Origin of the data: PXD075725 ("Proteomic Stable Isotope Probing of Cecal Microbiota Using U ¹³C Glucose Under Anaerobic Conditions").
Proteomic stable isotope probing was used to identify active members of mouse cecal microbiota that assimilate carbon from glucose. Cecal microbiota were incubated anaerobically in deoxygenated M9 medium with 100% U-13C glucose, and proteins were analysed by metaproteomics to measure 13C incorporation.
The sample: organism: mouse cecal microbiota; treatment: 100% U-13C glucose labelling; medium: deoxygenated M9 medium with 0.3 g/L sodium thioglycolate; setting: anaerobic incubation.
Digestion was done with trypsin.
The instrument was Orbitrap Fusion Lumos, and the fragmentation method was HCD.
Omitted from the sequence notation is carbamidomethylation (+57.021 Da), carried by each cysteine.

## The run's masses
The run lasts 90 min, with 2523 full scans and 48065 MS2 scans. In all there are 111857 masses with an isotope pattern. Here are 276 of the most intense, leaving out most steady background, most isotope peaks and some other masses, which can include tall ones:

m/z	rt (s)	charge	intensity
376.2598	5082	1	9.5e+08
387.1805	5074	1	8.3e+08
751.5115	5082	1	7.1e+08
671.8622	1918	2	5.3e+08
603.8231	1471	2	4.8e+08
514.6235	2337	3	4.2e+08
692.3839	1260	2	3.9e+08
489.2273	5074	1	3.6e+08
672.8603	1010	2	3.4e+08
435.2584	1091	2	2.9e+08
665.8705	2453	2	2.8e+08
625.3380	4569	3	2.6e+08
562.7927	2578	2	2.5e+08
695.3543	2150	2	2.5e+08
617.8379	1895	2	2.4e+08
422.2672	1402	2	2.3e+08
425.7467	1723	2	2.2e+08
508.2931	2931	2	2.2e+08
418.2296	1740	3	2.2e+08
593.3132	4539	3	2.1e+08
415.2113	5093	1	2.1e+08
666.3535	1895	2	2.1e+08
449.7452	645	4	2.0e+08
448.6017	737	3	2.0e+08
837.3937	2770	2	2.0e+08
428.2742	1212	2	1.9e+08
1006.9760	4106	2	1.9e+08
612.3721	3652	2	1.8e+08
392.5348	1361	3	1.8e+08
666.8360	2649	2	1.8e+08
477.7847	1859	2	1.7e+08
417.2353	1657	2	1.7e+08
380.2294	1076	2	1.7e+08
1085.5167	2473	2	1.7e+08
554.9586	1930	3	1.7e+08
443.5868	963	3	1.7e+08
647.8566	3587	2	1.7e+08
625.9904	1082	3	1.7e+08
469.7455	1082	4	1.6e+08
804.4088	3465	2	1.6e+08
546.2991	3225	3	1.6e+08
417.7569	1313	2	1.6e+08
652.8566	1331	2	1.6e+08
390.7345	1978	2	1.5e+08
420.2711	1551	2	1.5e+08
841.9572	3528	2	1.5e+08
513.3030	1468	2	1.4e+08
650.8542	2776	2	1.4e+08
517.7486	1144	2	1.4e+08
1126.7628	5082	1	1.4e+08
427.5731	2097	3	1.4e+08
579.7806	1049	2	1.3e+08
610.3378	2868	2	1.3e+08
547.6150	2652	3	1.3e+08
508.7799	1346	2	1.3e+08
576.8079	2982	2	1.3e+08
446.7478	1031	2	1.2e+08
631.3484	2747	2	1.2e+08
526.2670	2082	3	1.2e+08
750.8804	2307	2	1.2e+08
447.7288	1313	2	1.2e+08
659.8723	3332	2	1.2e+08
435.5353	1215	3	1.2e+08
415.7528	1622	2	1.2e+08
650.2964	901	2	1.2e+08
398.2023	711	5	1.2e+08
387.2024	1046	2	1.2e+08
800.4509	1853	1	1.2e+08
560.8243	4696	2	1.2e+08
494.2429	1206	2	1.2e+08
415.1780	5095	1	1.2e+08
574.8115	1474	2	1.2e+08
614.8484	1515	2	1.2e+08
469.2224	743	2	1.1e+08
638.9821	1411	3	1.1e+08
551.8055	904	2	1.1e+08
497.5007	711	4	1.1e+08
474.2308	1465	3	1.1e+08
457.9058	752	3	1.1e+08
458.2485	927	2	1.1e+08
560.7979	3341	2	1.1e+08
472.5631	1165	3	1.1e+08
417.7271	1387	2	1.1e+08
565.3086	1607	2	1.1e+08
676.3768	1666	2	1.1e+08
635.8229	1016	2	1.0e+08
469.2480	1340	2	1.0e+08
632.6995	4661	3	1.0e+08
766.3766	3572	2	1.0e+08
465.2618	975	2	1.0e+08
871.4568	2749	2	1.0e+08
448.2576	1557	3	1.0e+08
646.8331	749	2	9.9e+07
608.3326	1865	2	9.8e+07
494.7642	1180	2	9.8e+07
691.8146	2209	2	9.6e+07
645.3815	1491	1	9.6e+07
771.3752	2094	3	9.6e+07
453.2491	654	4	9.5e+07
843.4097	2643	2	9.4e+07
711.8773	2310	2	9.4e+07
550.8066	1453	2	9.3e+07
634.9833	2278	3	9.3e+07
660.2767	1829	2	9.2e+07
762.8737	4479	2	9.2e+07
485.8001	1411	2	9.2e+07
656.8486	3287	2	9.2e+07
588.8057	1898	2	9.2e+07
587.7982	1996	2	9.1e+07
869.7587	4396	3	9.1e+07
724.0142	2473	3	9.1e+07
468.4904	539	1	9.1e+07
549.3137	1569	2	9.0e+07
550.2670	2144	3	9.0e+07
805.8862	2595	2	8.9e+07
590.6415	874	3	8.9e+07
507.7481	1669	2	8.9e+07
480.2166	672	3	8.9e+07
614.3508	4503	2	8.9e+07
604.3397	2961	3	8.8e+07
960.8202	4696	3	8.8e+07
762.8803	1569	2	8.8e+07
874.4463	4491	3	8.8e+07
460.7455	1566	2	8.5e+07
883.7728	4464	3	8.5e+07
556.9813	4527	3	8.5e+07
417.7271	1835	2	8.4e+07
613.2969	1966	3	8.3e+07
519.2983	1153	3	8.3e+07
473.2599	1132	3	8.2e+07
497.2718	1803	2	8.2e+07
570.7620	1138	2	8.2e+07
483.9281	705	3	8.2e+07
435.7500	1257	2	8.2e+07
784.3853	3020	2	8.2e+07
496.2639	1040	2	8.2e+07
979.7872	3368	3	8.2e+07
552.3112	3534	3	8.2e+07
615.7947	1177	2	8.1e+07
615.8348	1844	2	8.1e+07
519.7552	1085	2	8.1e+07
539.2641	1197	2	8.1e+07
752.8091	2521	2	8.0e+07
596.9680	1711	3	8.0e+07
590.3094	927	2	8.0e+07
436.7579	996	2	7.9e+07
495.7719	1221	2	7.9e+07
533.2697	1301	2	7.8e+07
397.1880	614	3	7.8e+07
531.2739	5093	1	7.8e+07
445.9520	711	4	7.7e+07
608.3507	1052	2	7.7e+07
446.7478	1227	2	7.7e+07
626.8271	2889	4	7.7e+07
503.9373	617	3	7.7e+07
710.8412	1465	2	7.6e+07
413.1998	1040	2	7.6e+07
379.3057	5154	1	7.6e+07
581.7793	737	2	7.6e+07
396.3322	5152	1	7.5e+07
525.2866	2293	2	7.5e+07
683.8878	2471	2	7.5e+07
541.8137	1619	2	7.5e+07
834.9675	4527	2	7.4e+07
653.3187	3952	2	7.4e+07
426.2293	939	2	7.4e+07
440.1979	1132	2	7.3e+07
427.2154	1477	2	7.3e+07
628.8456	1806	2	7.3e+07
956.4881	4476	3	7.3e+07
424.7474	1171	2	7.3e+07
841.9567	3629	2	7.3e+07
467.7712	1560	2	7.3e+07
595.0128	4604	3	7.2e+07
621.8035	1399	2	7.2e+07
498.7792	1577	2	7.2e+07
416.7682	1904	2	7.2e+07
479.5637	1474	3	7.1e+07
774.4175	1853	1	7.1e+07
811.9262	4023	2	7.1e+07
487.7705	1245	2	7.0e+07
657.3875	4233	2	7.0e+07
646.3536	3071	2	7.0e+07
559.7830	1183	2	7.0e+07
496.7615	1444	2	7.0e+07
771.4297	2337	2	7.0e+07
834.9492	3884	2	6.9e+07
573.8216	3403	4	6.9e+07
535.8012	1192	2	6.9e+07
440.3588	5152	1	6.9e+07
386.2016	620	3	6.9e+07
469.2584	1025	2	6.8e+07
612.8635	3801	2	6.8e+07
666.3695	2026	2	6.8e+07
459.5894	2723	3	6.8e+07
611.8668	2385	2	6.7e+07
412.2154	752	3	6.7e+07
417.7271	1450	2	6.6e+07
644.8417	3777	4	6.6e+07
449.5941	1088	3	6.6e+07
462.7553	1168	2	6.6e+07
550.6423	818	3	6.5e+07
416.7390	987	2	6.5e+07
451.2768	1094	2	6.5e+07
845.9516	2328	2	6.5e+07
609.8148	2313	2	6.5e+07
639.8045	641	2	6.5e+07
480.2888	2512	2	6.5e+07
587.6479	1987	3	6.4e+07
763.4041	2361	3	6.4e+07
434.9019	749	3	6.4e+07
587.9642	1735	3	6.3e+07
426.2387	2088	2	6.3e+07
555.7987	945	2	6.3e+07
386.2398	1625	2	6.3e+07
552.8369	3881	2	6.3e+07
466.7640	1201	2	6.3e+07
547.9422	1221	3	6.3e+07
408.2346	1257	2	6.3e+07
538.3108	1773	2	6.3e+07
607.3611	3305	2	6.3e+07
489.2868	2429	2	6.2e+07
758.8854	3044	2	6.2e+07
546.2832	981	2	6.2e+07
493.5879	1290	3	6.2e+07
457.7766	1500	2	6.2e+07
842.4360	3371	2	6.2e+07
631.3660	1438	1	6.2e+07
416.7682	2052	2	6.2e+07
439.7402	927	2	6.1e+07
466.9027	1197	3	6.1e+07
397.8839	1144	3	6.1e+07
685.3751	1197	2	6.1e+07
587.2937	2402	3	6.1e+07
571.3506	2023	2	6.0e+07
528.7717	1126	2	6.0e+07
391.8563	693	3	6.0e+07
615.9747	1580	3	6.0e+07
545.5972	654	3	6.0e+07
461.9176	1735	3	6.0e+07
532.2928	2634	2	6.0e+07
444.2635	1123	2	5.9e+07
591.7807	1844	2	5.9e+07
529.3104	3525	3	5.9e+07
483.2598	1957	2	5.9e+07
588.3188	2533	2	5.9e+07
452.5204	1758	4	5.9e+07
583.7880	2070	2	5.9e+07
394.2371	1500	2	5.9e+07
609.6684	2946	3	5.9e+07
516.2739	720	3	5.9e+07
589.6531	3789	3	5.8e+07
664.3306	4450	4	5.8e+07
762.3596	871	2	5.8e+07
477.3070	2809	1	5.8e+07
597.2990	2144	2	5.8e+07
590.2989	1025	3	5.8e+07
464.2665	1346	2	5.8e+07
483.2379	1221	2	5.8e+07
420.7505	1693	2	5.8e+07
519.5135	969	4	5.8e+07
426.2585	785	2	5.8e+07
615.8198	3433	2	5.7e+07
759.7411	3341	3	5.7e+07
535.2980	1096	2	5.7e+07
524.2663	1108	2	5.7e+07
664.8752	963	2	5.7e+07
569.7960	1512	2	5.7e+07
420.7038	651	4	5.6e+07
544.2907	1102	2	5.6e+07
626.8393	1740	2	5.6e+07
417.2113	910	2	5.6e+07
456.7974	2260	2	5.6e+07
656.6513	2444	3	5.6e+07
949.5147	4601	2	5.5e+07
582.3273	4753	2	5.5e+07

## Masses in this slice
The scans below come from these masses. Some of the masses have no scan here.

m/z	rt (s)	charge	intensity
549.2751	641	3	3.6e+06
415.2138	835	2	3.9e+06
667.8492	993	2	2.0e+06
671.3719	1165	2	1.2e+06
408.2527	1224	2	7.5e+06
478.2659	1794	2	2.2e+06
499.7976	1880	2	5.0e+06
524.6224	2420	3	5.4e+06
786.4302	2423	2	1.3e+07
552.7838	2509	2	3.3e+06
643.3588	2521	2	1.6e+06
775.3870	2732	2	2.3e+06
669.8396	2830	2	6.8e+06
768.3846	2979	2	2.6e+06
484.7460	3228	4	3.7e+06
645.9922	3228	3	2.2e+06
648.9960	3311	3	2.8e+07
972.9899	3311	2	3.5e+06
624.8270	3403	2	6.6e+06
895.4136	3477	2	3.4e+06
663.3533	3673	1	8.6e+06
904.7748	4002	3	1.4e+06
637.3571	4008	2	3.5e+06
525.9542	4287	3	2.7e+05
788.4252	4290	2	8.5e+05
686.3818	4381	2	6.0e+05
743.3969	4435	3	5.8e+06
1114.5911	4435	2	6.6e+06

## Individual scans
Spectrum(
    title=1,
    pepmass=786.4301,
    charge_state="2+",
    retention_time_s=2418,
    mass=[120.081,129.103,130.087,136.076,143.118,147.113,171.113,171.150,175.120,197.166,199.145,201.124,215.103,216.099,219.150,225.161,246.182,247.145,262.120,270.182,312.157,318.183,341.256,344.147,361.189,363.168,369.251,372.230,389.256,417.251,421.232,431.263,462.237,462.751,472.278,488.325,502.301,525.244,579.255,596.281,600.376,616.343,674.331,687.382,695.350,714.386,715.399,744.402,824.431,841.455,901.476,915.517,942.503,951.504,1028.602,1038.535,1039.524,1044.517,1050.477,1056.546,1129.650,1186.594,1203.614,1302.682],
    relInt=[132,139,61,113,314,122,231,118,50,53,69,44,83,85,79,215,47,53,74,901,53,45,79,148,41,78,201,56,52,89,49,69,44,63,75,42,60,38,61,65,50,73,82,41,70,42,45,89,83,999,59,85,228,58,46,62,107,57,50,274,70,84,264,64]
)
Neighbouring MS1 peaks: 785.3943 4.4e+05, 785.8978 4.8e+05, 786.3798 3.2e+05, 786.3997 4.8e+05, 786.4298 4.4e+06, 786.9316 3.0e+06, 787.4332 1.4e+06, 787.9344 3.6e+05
Ranking:
1. GIVVFNTPGANANAVK, probability 99%
Assigned peaks:
120.081  Imm-F
129.103  y(1)-H2O
130.087  y(1)-NH3
143.118  a(2)
147.113  y(1)
171.113  b(2)
171.150  int VV-CO
199.145  int VV
216.099  int NT
219.150  int VF-CO
246.182  y(2)
247.145  int VF
262.120  int FN
270.182  b(3)
341.256  a(4)
361.189  int VFN
363.168  int FNT
369.251  b(4)
421.232  y(9)^2
431.263  y(4)
462.237  int VFNT
462.751  y(10)-H2O^2
502.301  y(5)
525.244  int PGANAN
616.343  y(6)
687.382  y(7)
714.386  b(7)-NH3
744.402  y(8)
824.431  y(9)-NH3
841.455  y(9)
942.503  y(10)
1038.535  y(11)-H2O
1039.524  y(11)-NH3
1056.546  y(11)
1186.594  y(12)-NH3
1203.614  y(12)
1302.682  y(13)

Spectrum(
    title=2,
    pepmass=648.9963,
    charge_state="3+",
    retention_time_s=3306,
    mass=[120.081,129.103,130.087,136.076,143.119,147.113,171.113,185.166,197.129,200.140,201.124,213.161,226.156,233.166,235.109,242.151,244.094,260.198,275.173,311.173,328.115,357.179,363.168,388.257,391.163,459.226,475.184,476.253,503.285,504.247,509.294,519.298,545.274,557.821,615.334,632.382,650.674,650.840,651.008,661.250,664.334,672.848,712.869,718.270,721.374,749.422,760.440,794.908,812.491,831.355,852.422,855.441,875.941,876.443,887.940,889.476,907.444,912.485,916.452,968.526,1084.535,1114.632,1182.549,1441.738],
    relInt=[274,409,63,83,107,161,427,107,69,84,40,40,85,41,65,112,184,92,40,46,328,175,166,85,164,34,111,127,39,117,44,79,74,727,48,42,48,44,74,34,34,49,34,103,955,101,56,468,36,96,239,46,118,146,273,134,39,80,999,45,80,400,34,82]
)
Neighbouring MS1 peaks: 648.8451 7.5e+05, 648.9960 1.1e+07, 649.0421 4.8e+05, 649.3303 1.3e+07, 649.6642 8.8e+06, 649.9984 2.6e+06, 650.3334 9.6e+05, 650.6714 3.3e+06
Ranking:
1. IGADFPDDPKEQLMGAIK, probability 99%
Assigned peaks:
120.081  Imm-F
129.103  y(1)-H2O
130.087  y(1)-NH3
143.119  a(2)
147.113  y(1)
171.113  b(2)
226.156  int PK
242.151  b(3)
244.094  int GAD
260.198  y(2)
328.115  int PDD
357.179  b(4)
388.257  y(4)
391.163  int GADF
475.184  int DFPD
476.253  a(5)
504.247  b(5)
509.294  y(9)^2
519.298  y(5)
557.821  y(10)^2
615.334  y(11)^2
632.382  y(6)
664.334  y(12)-NH3^2
672.848  y(12)^2
721.374  y(13)^2
760.440  y(7)
794.908  y(14)^2
831.355  b(8)
852.422  y(15)^2
887.940  y(16)^2
889.476  y(8)
907.444  y(17)-H2O^2
916.452  y(17)^2
1114.632  y(10)
1441.738  y(13)

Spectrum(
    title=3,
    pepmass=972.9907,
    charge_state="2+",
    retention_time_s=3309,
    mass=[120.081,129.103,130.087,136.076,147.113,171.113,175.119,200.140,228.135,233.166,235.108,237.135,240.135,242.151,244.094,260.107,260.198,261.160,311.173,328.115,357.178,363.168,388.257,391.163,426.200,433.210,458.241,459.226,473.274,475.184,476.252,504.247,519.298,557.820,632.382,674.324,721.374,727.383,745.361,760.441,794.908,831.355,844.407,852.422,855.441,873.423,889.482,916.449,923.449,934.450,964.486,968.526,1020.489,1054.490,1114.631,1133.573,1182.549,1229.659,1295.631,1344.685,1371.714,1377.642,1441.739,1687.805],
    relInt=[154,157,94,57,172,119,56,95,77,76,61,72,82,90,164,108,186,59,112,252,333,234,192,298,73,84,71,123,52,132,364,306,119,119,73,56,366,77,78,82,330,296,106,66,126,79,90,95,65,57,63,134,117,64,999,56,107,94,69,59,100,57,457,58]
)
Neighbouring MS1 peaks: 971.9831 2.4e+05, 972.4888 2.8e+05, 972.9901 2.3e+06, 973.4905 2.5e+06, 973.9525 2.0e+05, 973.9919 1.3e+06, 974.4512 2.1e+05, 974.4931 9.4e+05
Same neutral mass as scan 2, at another charge and at about the same time. Recurring here: scan 2's y(8), y(10), y(10)^2, y(13), y(13)^2, y(14)^2, y(15)^2 and y(17)^2.
Ranking:
1. IGADFPDDPKEQLMGAIK, probability 99%
Assigned peaks:
120.081  Imm-F
129.103  y(1)-H2O
130.087  y(1)-NH3
147.113  y(1)
171.113  b(2)
242.151  b(3)
244.094  int GAD
260.198  y(2)
328.115  int PDD
357.178  b(4)
388.257  y(4)
391.163  int GADF
475.184  int DFPD
476.252  a(5)
504.247  b(5)
519.298  y(5)
557.820  y(10)^2
632.382  y(6)
721.374  y(13)^2
727.383  int PKEQLM
760.441  y(7)
794.908  y(14)^2
831.355  b(8)
852.422  y(15)^2
889.482  y(8)
916.449  y(17)^2
964.486  parent-NH3^2
1114.631  y(10)
1229.659  y(11)
1344.685  y(12)
1441.739  y(13)
Looks chimeric with: MQPAAADELFQAAQDNAR [z=2] - y(1) 175.119, b(2) 260.107, y(6) 674.324, y(7) 745.361, y(8) 873.423, y(9) 1020.489, y(10) 1133.573, y(12) 1377.642, y(16) 1687.805

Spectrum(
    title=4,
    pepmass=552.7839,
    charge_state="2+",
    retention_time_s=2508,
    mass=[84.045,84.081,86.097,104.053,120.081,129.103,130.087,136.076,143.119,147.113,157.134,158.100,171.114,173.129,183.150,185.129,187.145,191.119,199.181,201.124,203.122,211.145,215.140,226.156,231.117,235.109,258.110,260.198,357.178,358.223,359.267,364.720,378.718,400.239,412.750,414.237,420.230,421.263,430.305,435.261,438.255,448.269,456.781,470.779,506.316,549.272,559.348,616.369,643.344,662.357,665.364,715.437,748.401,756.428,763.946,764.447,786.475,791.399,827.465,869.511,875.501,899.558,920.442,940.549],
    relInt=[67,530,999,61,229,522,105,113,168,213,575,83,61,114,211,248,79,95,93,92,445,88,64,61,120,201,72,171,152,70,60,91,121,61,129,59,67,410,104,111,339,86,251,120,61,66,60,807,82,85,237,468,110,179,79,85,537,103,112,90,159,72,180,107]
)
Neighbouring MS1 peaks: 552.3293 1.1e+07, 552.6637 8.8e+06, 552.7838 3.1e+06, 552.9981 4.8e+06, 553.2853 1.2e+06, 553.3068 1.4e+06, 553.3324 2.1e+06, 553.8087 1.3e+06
Ranking:
1. ALEELEAAMK, probability 99%
Assigned peaks:
84.045  Imm-E-H2O
84.081  Imm-K-NH3
86.097  Imm-L/I
104.053  Imm-M
129.103  y(1)-H2O
130.087  y(1)-NH3
147.113  y(1)
157.134  a(2)
185.129  b(2)
420.230  y(4)
549.272  y(5)
662.357  y(6)
791.399  y(7)
920.442  y(8)

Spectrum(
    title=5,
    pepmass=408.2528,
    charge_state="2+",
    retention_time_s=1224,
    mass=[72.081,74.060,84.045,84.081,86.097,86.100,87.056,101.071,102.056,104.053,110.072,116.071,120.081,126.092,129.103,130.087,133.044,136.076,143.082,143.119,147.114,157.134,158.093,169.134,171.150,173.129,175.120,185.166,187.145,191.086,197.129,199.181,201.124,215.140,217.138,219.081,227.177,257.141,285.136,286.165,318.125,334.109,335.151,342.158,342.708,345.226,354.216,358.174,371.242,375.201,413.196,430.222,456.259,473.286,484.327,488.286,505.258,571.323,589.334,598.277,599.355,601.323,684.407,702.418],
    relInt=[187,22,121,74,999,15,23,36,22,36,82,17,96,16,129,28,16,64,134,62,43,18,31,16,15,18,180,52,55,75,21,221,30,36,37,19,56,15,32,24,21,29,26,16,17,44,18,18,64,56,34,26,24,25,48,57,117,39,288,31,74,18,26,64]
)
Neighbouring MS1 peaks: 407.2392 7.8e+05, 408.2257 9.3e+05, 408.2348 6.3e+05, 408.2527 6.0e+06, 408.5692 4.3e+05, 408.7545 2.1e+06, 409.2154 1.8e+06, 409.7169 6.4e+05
Ranking:
1. ILTLAER, probability 85%
2. anything else, probability 15%
Assigned peaks:
74.060  Imm-T
84.045  Imm-E-H2O
86.097  Imm-L/I
102.056  Imm-E
158.093  y(1)-NH3
175.120  y(1)
187.145  int LT-CO
197.129  int LT-H2O
199.181  a(2)
215.140  int LT
227.177  b(2)
286.165  y(5)-H2O^2
342.708  y(6)-H2O^2
358.174  y(3)-NH3
375.201  y(3)
488.286  y(4)
571.323  y(5)-H2O
589.334  y(5)
684.407  y(6)-H2O
702.418  y(6)

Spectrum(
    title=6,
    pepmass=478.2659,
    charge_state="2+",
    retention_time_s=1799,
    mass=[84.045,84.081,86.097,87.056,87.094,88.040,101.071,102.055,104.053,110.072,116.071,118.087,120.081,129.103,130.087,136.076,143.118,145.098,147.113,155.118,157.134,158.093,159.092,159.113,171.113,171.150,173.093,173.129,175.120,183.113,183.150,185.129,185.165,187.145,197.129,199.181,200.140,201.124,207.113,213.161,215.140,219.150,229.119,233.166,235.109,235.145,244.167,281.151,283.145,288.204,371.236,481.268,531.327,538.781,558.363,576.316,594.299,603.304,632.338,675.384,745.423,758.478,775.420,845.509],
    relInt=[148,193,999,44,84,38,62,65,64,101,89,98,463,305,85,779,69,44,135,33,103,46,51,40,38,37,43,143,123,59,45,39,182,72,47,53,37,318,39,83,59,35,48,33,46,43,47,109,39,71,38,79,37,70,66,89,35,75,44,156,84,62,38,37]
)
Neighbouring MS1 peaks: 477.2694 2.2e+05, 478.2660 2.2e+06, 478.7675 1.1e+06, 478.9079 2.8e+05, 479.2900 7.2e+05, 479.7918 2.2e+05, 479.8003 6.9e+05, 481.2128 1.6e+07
Ranking: unassigned

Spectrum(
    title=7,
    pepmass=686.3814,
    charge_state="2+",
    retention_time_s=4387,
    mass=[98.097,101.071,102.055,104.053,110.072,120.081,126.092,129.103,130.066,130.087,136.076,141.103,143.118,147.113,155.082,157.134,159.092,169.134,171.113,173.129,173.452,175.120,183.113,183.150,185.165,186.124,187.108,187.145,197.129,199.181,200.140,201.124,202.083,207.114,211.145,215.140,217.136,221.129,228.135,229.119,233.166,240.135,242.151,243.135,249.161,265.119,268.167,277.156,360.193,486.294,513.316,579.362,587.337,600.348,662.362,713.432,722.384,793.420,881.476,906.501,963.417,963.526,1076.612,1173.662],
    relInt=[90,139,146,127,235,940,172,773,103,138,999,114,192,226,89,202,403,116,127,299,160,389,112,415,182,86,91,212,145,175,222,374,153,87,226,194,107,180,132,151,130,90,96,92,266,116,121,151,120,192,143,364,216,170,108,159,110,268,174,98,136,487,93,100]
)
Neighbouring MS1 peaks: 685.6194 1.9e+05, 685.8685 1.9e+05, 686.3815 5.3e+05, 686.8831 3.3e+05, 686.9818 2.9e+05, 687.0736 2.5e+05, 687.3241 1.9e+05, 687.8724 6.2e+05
Ranking:
1. LYTIFFTPIEK, probability 85%
2. anything else, probability 15%
Assigned peaks:
102.055  Imm-E
120.081  Imm-F
129.103  y(1)-H2O
130.087  y(1)-NH3
136.076  Imm-Y
147.113  y(1)
249.161  a(2)
277.156  b(2)
360.193  b(3)-H2O
486.294  y(4)
587.337  y(5)
881.476  y(7)

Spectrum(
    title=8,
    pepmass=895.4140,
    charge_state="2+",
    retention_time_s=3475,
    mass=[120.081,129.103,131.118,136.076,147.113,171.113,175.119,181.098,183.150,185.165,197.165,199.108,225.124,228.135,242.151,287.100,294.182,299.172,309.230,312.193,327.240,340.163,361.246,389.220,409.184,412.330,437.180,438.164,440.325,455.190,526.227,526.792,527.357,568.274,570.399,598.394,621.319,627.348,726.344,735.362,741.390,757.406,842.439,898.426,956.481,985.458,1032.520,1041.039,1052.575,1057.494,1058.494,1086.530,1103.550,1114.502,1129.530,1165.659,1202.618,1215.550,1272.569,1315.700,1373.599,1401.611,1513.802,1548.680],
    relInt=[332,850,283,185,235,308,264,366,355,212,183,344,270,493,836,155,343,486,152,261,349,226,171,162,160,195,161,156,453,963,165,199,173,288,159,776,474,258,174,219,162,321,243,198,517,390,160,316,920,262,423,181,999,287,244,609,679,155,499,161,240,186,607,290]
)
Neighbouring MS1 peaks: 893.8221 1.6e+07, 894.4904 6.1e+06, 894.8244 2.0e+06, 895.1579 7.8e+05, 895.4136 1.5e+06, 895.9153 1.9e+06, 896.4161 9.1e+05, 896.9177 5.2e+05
Ranking:
1. IQFEGTESYNPMAFR, probability 99%
Assigned peaks:
120.081  Imm-F
136.076  Imm-Y
175.119  y(1)
225.124  b(2)-NH3
242.151  b(2)
389.220  b(3)
621.319  y(5)
735.362  y(6)
898.426  y(7)
985.458  y(8)
1114.502  y(9)
1215.550  y(10)
1272.569  y(11)
1401.611  y(12)
1548.680  y(13)

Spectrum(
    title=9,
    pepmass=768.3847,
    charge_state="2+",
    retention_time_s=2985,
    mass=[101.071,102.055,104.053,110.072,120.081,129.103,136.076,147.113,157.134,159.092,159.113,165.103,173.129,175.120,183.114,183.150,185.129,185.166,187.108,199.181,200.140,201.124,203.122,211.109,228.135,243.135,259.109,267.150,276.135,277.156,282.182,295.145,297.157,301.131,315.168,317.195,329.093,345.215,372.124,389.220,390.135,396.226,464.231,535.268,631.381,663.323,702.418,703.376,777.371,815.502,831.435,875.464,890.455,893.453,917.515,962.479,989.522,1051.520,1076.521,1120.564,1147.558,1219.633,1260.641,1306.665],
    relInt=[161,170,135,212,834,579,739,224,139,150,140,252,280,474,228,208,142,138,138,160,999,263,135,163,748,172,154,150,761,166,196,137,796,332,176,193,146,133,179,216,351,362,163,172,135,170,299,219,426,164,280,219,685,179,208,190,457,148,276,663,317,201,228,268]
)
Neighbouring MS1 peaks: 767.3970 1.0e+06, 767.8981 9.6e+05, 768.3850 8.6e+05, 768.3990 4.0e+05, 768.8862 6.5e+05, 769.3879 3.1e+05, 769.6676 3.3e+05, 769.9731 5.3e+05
Ranking:
1. FQLANMQTAVDAAR, probability 99%
Assigned peaks:
101.071  Imm-Q
104.053  Imm-M
120.081  Imm-F
175.120  y(1)
259.109  b(2)-NH3
276.135  b(2)
317.195  y(3)
389.220  b(3)
703.376  y(7)
831.435  y(8)
962.479  y(9)
1076.521  y(10)
1147.558  y(11)
1260.641  y(12)

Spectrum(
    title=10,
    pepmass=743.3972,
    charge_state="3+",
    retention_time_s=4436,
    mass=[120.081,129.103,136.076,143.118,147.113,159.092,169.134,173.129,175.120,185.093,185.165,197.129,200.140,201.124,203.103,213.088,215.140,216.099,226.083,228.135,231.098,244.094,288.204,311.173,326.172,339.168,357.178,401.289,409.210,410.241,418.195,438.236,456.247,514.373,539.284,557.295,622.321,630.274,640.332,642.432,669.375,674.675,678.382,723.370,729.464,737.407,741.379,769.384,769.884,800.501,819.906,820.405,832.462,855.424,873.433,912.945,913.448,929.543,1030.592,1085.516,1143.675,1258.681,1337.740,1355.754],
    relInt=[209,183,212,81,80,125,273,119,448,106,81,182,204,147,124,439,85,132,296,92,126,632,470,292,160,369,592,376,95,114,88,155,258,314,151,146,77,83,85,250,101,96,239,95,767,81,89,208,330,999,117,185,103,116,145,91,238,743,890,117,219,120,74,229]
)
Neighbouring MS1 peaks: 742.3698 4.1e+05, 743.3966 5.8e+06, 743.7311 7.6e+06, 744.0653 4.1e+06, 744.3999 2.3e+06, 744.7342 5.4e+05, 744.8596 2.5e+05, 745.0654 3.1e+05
Ranking:
1. ENIVTTTNPDLTEASQILLR, probability 99%
Assigned peaks:
173.129  int VT-CO
175.120  y(1)
185.093  int PD-CO
197.129  int LT-H2O
200.140  int NI-CO
201.124  int VT
203.103  int TT
213.088  int PD
215.140  int LT
216.099  a(2)
226.083  b(2)-H2O
228.135  int NI
231.098  int TE
244.094  b(2)
288.204  y(2)
326.172  int PDL
339.168  b(3)-H2O
357.178  b(3)
401.289  y(3)
418.195  int TTTN
438.236  b(4)-H2O
456.247  b(4)
514.373  y(4)
539.284  b(5)-H2O
557.295  b(5)
640.332  b(6)-H2O
642.432  y(5)
669.375  y(12)-H2O^2
678.382  y(12)^2
729.464  y(6)
741.379  b(7)-H2O
800.501  y(7)
855.424  b(8)-H2O
873.433  b(8)
929.543  y(8)
1030.592  y(9)
1085.516  b(10)
1143.675  y(10)
1337.740  y(12)-H2O
1355.754  y(12)

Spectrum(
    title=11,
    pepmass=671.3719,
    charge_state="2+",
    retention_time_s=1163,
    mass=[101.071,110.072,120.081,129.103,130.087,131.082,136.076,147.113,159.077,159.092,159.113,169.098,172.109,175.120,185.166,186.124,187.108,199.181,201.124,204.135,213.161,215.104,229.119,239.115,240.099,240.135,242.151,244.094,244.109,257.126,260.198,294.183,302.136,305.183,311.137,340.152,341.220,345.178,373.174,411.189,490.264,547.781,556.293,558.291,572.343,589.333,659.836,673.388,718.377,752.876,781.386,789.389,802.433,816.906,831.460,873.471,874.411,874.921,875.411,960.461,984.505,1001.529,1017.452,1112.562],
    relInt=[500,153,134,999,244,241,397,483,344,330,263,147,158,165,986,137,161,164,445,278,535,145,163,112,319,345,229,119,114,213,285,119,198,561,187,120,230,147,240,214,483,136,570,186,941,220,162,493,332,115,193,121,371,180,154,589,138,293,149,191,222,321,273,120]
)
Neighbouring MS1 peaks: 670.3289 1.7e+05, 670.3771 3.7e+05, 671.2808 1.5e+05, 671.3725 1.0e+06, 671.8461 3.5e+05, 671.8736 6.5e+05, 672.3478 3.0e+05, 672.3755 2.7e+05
Ranking:
1. VLQQAETPGLGTK, probability 98%
Assigned peaks:
101.071  Imm-Q
129.103  y(1)-H2O
130.087  y(1)-NH3
147.113  y(1)
185.166  a(2)
213.161  b(2)
302.136  int AET
305.183  y(3)
341.220  b(3)
556.293  y(11)-H2O^2
572.343  y(6)
673.388  y(7)
802.433  y(8)
873.471  y(9)
984.505  y(10)-NH3
1001.529  y(10)
1112.562  y(11)-NH3

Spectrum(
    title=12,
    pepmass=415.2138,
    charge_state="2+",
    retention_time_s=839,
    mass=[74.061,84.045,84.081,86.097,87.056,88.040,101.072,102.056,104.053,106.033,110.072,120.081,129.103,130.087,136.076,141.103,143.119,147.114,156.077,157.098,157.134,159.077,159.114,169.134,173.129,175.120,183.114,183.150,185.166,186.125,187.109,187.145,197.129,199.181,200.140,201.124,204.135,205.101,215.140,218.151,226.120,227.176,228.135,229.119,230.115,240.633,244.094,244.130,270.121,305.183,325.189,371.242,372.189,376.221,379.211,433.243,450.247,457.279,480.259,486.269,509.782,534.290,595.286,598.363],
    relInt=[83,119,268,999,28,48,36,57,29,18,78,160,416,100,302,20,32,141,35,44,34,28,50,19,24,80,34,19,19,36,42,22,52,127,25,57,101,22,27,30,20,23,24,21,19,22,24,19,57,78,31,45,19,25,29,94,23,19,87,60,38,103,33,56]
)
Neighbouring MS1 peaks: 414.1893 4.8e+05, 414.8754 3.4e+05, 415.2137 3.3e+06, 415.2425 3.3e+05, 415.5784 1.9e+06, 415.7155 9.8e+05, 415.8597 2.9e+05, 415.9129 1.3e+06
Ranking: not identified

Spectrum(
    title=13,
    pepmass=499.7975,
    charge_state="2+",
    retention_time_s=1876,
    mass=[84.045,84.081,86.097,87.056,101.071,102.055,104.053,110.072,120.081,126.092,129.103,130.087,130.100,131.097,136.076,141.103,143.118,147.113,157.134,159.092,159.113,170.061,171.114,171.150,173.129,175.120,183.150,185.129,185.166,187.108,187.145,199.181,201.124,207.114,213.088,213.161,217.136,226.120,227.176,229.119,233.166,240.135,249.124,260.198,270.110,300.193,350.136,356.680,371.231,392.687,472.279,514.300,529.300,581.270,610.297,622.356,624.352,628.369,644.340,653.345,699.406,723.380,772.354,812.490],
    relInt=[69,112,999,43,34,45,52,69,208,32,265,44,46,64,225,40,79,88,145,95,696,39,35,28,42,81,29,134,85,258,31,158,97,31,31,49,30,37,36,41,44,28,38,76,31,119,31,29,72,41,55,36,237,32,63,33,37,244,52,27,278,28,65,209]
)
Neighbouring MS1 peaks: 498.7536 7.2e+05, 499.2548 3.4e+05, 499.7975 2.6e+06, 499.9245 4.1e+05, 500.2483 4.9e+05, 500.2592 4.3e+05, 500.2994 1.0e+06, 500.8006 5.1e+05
Ranking:
1. SVIAVGPDLK, probability 99%
Assigned peaks:
84.081  Imm-K-NH3
86.097  Imm-L/I
129.103  y(1)-H2O
130.087  y(1)-NH3
143.118  int AV-CO
147.113  y(1)
157.134  int IA-CO
159.113  a(2)
171.114  int AV
185.129  int IA
185.166  int VI-CO
187.108  b(2)
201.124  int DL-CO
213.088  int PD
213.161  int VI
229.119  int DL
260.198  y(2)
270.110  int GPD
300.193  b(3)
371.231  b(4)
472.279  y(4)
529.300  y(5)
628.369  y(6)
699.406  y(7)
812.490  y(8)

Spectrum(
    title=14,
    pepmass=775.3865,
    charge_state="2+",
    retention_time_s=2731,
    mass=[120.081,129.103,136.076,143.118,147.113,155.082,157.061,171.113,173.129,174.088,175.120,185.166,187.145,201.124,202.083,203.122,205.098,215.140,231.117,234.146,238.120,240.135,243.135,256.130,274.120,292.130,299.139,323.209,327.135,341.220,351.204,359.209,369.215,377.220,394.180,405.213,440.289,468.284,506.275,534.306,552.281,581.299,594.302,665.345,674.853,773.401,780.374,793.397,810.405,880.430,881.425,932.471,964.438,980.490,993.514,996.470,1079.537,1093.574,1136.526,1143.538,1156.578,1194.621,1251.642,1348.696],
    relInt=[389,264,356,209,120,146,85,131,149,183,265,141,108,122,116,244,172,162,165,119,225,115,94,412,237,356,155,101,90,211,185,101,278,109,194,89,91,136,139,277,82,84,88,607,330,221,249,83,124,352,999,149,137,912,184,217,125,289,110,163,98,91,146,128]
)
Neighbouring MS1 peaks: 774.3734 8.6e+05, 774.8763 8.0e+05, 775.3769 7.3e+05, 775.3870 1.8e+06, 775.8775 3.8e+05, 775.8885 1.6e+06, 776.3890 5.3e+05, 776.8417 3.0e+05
Ranking: unknown

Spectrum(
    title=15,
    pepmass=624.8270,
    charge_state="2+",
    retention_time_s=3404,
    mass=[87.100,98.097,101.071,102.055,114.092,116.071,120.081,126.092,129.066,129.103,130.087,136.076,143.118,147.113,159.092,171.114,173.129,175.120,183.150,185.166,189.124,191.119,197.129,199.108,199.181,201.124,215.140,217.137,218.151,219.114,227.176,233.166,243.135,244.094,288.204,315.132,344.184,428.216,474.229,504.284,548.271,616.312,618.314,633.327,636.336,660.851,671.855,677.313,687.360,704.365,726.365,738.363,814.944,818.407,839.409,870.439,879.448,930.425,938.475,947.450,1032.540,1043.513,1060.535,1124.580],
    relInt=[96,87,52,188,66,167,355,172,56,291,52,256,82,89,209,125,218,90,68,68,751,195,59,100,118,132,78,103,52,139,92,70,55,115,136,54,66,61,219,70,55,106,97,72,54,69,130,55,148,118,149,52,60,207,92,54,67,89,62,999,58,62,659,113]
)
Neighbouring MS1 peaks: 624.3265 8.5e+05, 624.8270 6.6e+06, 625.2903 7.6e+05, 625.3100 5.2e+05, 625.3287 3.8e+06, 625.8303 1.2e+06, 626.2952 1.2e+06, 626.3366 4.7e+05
Ranking:
1. KLFDEANEILG, probability 99%
Assigned peaks:
102.055  Imm-E
120.081  Imm-F
171.114  y(2)-H2O
189.124  y(2)
199.181  int IL-CO
215.140  int EI-CO
227.176  int IL
243.135  int EI
244.094  int NE
315.132  int EAN
428.216  int ANEI
474.229  b(8)^2
504.284  b(4)
616.312  parent-NH3^2
633.327  b(5)
704.365  b(6)
818.407  b(7)
930.425  b(8)-NH3
947.450  b(8)
1032.540  a(9)
1043.513  b(9)-NH3
1060.535  b(9)

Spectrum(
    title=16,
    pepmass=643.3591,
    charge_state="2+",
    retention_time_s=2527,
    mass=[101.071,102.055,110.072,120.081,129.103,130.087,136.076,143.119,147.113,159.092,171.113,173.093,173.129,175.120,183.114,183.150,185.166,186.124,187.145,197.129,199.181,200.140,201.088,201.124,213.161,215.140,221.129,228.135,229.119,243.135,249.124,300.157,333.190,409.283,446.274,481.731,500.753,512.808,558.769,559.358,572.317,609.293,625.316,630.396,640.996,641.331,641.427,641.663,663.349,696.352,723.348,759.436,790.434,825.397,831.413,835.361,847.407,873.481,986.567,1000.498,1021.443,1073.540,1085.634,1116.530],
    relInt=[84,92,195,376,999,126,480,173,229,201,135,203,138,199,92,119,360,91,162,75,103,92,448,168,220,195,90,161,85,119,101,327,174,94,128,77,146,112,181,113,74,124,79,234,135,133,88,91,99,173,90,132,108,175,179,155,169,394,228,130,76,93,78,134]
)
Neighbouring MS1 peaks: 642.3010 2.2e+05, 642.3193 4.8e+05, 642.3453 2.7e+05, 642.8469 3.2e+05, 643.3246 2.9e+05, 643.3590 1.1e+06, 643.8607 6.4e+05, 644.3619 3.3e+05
Ranking:
1. AEVLNEALISAR, probability 99%
Assigned peaks:
102.055  Imm-E
173.093  a(2)
175.120  y(1)
201.088  b(2)
300.157  b(3)
333.190  y(3)
446.274  y(4)
559.358  y(5)
630.396  y(6)
759.436  y(7)
873.481  y(8)
986.567  y(9)
1085.634  y(10)

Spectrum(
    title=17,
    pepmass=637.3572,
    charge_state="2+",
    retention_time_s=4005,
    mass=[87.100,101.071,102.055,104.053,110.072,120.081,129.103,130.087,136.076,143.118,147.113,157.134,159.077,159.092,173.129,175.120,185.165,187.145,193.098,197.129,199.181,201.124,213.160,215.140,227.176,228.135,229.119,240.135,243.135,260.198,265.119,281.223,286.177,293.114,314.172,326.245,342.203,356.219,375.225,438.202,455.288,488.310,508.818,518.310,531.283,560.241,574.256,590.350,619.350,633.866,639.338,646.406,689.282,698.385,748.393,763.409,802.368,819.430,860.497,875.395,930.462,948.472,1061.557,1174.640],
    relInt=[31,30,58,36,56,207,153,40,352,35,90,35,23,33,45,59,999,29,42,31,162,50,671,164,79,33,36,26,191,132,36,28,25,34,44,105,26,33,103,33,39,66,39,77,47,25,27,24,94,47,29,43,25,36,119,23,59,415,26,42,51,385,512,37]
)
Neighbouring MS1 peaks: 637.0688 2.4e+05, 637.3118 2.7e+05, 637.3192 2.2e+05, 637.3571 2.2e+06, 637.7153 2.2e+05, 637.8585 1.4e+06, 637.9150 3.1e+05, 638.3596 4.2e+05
Ranking:
1. VLLEAEMLDLK, probability 99%
Assigned peaks:
102.055  Imm-E
104.053  Imm-M
129.103  y(1)-H2O
130.087  y(1)-NH3
147.113  y(1)
185.165  a(2)
199.181  int LL-CO
201.124  int LD-CO
213.160  b(2)
215.140  int LE-CO
227.176  int LL
229.119  int LD
243.135  int LE
260.198  y(2)
314.172  int LEA
326.245  b(3)
342.203  int LDL
356.219  int LLE
375.225  y(3)
455.288  b(4)
488.310  y(4)
531.283  y(9)^2
619.350  y(5)
748.393  y(6)
819.430  y(7)
930.462  y(8)-H2O
948.472  y(8)
1061.557  y(9)
1174.640  y(10)

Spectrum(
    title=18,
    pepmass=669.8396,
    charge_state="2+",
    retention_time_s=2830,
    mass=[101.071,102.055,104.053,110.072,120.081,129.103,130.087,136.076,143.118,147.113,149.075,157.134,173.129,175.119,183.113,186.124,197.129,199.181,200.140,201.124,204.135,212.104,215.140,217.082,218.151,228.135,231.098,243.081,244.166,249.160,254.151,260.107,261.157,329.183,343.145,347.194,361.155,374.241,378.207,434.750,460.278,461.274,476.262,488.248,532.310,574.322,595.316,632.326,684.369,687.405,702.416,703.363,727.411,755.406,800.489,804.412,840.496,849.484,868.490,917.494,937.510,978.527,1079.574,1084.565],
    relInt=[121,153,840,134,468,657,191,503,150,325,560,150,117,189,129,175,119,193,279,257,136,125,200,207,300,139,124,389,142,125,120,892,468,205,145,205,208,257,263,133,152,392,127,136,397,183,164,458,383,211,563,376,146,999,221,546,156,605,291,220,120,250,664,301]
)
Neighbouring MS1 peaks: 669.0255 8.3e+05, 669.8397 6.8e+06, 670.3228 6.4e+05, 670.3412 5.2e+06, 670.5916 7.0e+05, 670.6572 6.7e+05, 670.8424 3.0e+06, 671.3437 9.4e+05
Ranking:
1. MQTEFGLASIGGK, probability 99%
Assigned peaks:
101.071  Imm-Q
102.055  Imm-E
104.053  Imm-M
120.081  Imm-F
129.103  y(1)-H2O
130.087  y(1)-NH3
147.113  y(1)
204.135  y(2)
228.135  int IGG
243.081  b(2)-NH3
260.107  b(2)
261.157  y(3)
329.183  int GLAS
343.145  b(3)-H2O
361.155  b(3)
374.241  y(4)
461.274  y(5)
532.310  y(6)
595.316  y(12)-H2O^2
702.416  y(8)
849.484  y(9)
978.527  y(10)
1079.574  y(11)
Looks chimeric with: GKNKPGYTPYLDCGDNVIIINAEK [z=4] - b(2) 186.124, y(3) 347.194, y(5) 574.322, y(6) 687.405, y(7) 800.489

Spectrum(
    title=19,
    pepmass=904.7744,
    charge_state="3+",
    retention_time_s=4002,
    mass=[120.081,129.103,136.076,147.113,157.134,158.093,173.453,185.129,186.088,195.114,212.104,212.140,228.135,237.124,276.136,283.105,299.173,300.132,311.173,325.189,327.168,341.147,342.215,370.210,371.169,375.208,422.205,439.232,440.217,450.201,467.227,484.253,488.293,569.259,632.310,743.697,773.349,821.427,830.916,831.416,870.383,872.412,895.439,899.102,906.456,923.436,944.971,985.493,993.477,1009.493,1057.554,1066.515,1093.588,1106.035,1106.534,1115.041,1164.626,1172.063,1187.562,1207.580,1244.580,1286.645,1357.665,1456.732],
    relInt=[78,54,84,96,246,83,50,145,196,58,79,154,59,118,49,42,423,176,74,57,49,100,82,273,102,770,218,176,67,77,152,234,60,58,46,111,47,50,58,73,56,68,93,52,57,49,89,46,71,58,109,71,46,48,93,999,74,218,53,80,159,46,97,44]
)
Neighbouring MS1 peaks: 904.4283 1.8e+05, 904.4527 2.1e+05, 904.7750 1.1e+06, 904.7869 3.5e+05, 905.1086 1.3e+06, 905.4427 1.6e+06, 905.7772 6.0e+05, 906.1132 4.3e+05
Ranking:
1. ALNANPNEVEGFVIGGHGDTTMIPMK, probability 99%
Assigned peaks:
120.081  Imm-F
129.103  y(1)-H2O
147.113  y(1)
157.134  a(2)
158.093  int NA-CO
185.129  b(2)
186.088  int NA
212.104  int NP
228.135  int LN
299.173  b(3)
300.132  int NAN
341.147  int PNE
342.215  a(4)
370.210  b(4)
375.208  y(3)
440.217  int PNEV
467.227  b(5)-NH3
484.253  b(5)
488.293  y(4)
569.259  int PNEVE
821.427  y(7)
830.916  y(16)^2
831.416  y(16)^2 iso1
895.439  y(17)^2
899.102  parent-NH3^3
944.971  y(18)^2
993.477  y(9)
1009.493  y(19)^2
1066.515  y(20)^2
1106.035  y(21)-H2O^2
1106.534  y(21)-NH3^2
1115.041  y(21)^2
1172.063  y(22)^2
1187.562  y(11)
1207.580  y(23)^2
1244.580  y(12)
1357.665  y(13)
1456.732  y(14)

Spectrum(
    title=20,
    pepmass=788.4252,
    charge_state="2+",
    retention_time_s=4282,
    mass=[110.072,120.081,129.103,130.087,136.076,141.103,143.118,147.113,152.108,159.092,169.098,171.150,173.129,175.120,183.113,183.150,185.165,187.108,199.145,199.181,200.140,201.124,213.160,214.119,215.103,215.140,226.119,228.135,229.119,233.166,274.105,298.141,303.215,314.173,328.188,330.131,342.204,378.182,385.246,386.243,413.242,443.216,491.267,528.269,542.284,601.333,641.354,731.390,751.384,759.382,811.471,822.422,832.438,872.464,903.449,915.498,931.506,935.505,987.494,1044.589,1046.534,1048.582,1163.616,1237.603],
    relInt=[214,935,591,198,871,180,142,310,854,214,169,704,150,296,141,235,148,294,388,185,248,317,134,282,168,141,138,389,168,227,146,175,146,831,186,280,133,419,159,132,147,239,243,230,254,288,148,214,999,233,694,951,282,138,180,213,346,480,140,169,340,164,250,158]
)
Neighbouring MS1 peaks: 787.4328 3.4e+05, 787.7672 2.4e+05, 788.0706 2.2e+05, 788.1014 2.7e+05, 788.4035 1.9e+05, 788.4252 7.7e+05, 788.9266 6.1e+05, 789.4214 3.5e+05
Ranking:
1. VVDVDLIAPYICAK, probability 99%
Assigned peaks:
129.103  y(1)-H2O
130.087  y(1)-NH3
136.076  Imm-Y
147.113  y(1)
171.150  a(2)
199.145  b(2)
200.140  y(2)-H2O
201.124  y(2)-NH3
314.173  b(3)
328.188  int VDL
330.131  int DVD
342.204  int DLI
378.182  y(3)
385.246  a(4)
413.242  b(4)
443.216  int DVDL
491.267  y(4)
528.269  b(5)
641.354  b(6)
751.384  y(6)
822.422  y(7)
935.505  y(8)
1048.582  y(9)
1163.616  y(10)

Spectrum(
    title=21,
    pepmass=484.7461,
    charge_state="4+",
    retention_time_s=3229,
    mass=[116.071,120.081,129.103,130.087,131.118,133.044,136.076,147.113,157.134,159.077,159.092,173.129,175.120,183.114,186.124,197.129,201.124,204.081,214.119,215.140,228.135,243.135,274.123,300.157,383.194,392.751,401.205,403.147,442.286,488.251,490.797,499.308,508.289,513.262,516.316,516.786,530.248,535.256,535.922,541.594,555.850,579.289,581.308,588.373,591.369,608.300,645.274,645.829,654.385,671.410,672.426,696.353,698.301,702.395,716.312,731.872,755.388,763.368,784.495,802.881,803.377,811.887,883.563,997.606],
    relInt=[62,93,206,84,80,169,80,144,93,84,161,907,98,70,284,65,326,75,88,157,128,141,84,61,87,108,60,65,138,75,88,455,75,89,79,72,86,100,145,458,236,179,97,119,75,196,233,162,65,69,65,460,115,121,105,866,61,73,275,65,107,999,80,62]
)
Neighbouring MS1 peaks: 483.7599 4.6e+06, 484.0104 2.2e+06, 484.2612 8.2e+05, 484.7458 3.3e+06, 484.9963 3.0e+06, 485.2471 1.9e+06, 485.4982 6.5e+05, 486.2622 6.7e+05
Ranking:
1. ISLCATEEKMEEALRR, probability 99%
Assigned peaks:
133.044  Imm-C(cam)
173.129  a(2)
175.120  y(1)
183.114  b(2)-H2O
201.124  b(2)
274.123  int LC
488.251  y(12)^3
516.786  y(8)^2
541.594  y(13)^3
579.289  y(14)^3
581.308  y(9)^2
608.300  y(15)^3
645.829  y(10)^2
696.353  y(11)^2
731.872  y(12)^2
802.881  y(13)-H2O^2
803.377  b(14)^2
811.887  y(13)^2

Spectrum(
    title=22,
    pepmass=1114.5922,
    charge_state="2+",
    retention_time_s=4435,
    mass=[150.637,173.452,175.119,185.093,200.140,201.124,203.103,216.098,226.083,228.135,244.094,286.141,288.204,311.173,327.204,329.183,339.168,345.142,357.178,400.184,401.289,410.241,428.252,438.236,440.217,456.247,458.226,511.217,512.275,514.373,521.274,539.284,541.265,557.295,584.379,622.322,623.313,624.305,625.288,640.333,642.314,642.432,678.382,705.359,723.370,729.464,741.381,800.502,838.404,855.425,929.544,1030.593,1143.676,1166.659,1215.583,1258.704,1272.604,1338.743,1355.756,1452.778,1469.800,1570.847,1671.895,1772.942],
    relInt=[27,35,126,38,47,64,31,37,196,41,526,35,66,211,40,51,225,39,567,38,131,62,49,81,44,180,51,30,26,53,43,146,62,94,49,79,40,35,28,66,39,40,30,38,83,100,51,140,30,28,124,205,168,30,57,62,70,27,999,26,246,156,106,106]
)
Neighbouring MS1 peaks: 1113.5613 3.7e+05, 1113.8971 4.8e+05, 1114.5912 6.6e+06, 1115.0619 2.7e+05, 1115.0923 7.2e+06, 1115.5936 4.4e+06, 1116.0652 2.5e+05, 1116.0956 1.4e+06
The same neutral mass as scan 10, at another charge and at about the same time. Recurring here: that scan's y(5), y(6), y(7), y(8), y(9), y(10), y(12) and y(12)^2.
Ranking:
1. ENIVTTTNPDLTEASQILLR, probability 99%
Assigned peaks:
175.119  y(1)
185.093  int TT-H2O
200.140  int NI-CO
201.124  int VT
203.103  int TT
216.098  a(2)
226.083  b(2)-H2O
228.135  int NI
244.094  b(2)
288.204  y(2)
327.204  int NIV
329.183  a(3)
339.168  b(3)-H2O
357.178  b(3)
401.289  y(3)
428.252  a(4)
438.236  b(4)-H2O
440.217  int NPDL
456.247  b(4)
514.373  y(4)
539.284  b(5)-H2O
557.295  b(5)
640.333  b(6)-H2O
642.432  y(5)
678.382  y(12)^2
729.464  y(6)
741.381  b(7)-H2O
800.502  y(7)
855.425  b(8)-H2O
929.544  y(8)
1030.593  y(9)
1143.676  y(10)
1258.704  y(11)
1355.756  y(12)
1452.778  y(13)-NH3
1469.800  y(13)
1570.847  y(14)
1671.895  y(15)
1772.942  y(16)

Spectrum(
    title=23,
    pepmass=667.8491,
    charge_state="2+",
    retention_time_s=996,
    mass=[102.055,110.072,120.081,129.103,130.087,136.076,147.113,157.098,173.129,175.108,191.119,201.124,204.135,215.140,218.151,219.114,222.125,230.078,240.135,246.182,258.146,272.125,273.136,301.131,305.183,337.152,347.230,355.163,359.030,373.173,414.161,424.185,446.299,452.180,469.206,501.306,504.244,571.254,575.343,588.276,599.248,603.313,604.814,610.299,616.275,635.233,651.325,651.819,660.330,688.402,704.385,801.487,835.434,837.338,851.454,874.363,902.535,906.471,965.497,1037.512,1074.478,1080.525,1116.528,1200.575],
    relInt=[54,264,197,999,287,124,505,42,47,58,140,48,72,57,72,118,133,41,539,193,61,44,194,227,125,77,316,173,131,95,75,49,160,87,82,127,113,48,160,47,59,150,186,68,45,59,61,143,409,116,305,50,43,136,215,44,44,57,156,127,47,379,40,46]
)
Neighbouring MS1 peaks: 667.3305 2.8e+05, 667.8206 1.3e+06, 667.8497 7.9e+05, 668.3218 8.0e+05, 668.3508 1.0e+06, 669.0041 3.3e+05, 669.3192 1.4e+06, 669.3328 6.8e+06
Ranking:
1. SSGGGSTITQQLAK, probability 90%
Assigned peaks:
129.103  y(1)-H2O
130.087  y(1)-NH3
147.113  y(1)
201.124  y(2)-NH3
218.151  y(2)
688.402  y(6)
801.487  y(7)
902.535  y(8)

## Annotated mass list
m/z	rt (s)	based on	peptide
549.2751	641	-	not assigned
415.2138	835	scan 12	not assigned
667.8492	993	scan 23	SSGGGSTITQQLAK
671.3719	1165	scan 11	VLQQAETPGLGTK
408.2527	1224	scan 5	ILTLAER
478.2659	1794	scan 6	not assigned
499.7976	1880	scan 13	SVIAVGPDLK
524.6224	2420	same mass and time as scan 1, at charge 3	GIVVFNTPGANANAVK
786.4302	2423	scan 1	GIVVFNTPGANANAVK
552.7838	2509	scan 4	ALEELEAAMK
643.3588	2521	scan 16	AEVLNEALISAR
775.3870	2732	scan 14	not assigned
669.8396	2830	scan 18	MQTEFGLASIGGK
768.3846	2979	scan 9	FQLANMQTAVDAAR
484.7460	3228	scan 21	ISLCATEEKMEEALRR
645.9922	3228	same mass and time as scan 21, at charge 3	ISLCATEEKMEEALRR
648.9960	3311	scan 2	IGADFPDDPKEQLMGAIK
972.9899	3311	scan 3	IGADFPDDPKEQLMGAIK
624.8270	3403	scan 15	KLFDEANEILG
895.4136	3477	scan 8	IQFEGTESYNPMAFR
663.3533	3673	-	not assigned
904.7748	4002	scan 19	ALNANPNEVEGFVIGGHGDTTMIPMK
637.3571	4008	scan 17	VLLEAEMLDLK
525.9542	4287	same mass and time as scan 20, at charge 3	VVDVDLIAPYICAK
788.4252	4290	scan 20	VVDVDLIAPYICAK
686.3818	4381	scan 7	LYTIFFTPIEK
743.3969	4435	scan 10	ENIVTTTNPDLTEASQILLR
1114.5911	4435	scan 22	ENIVTTTNPDLTEASQILLR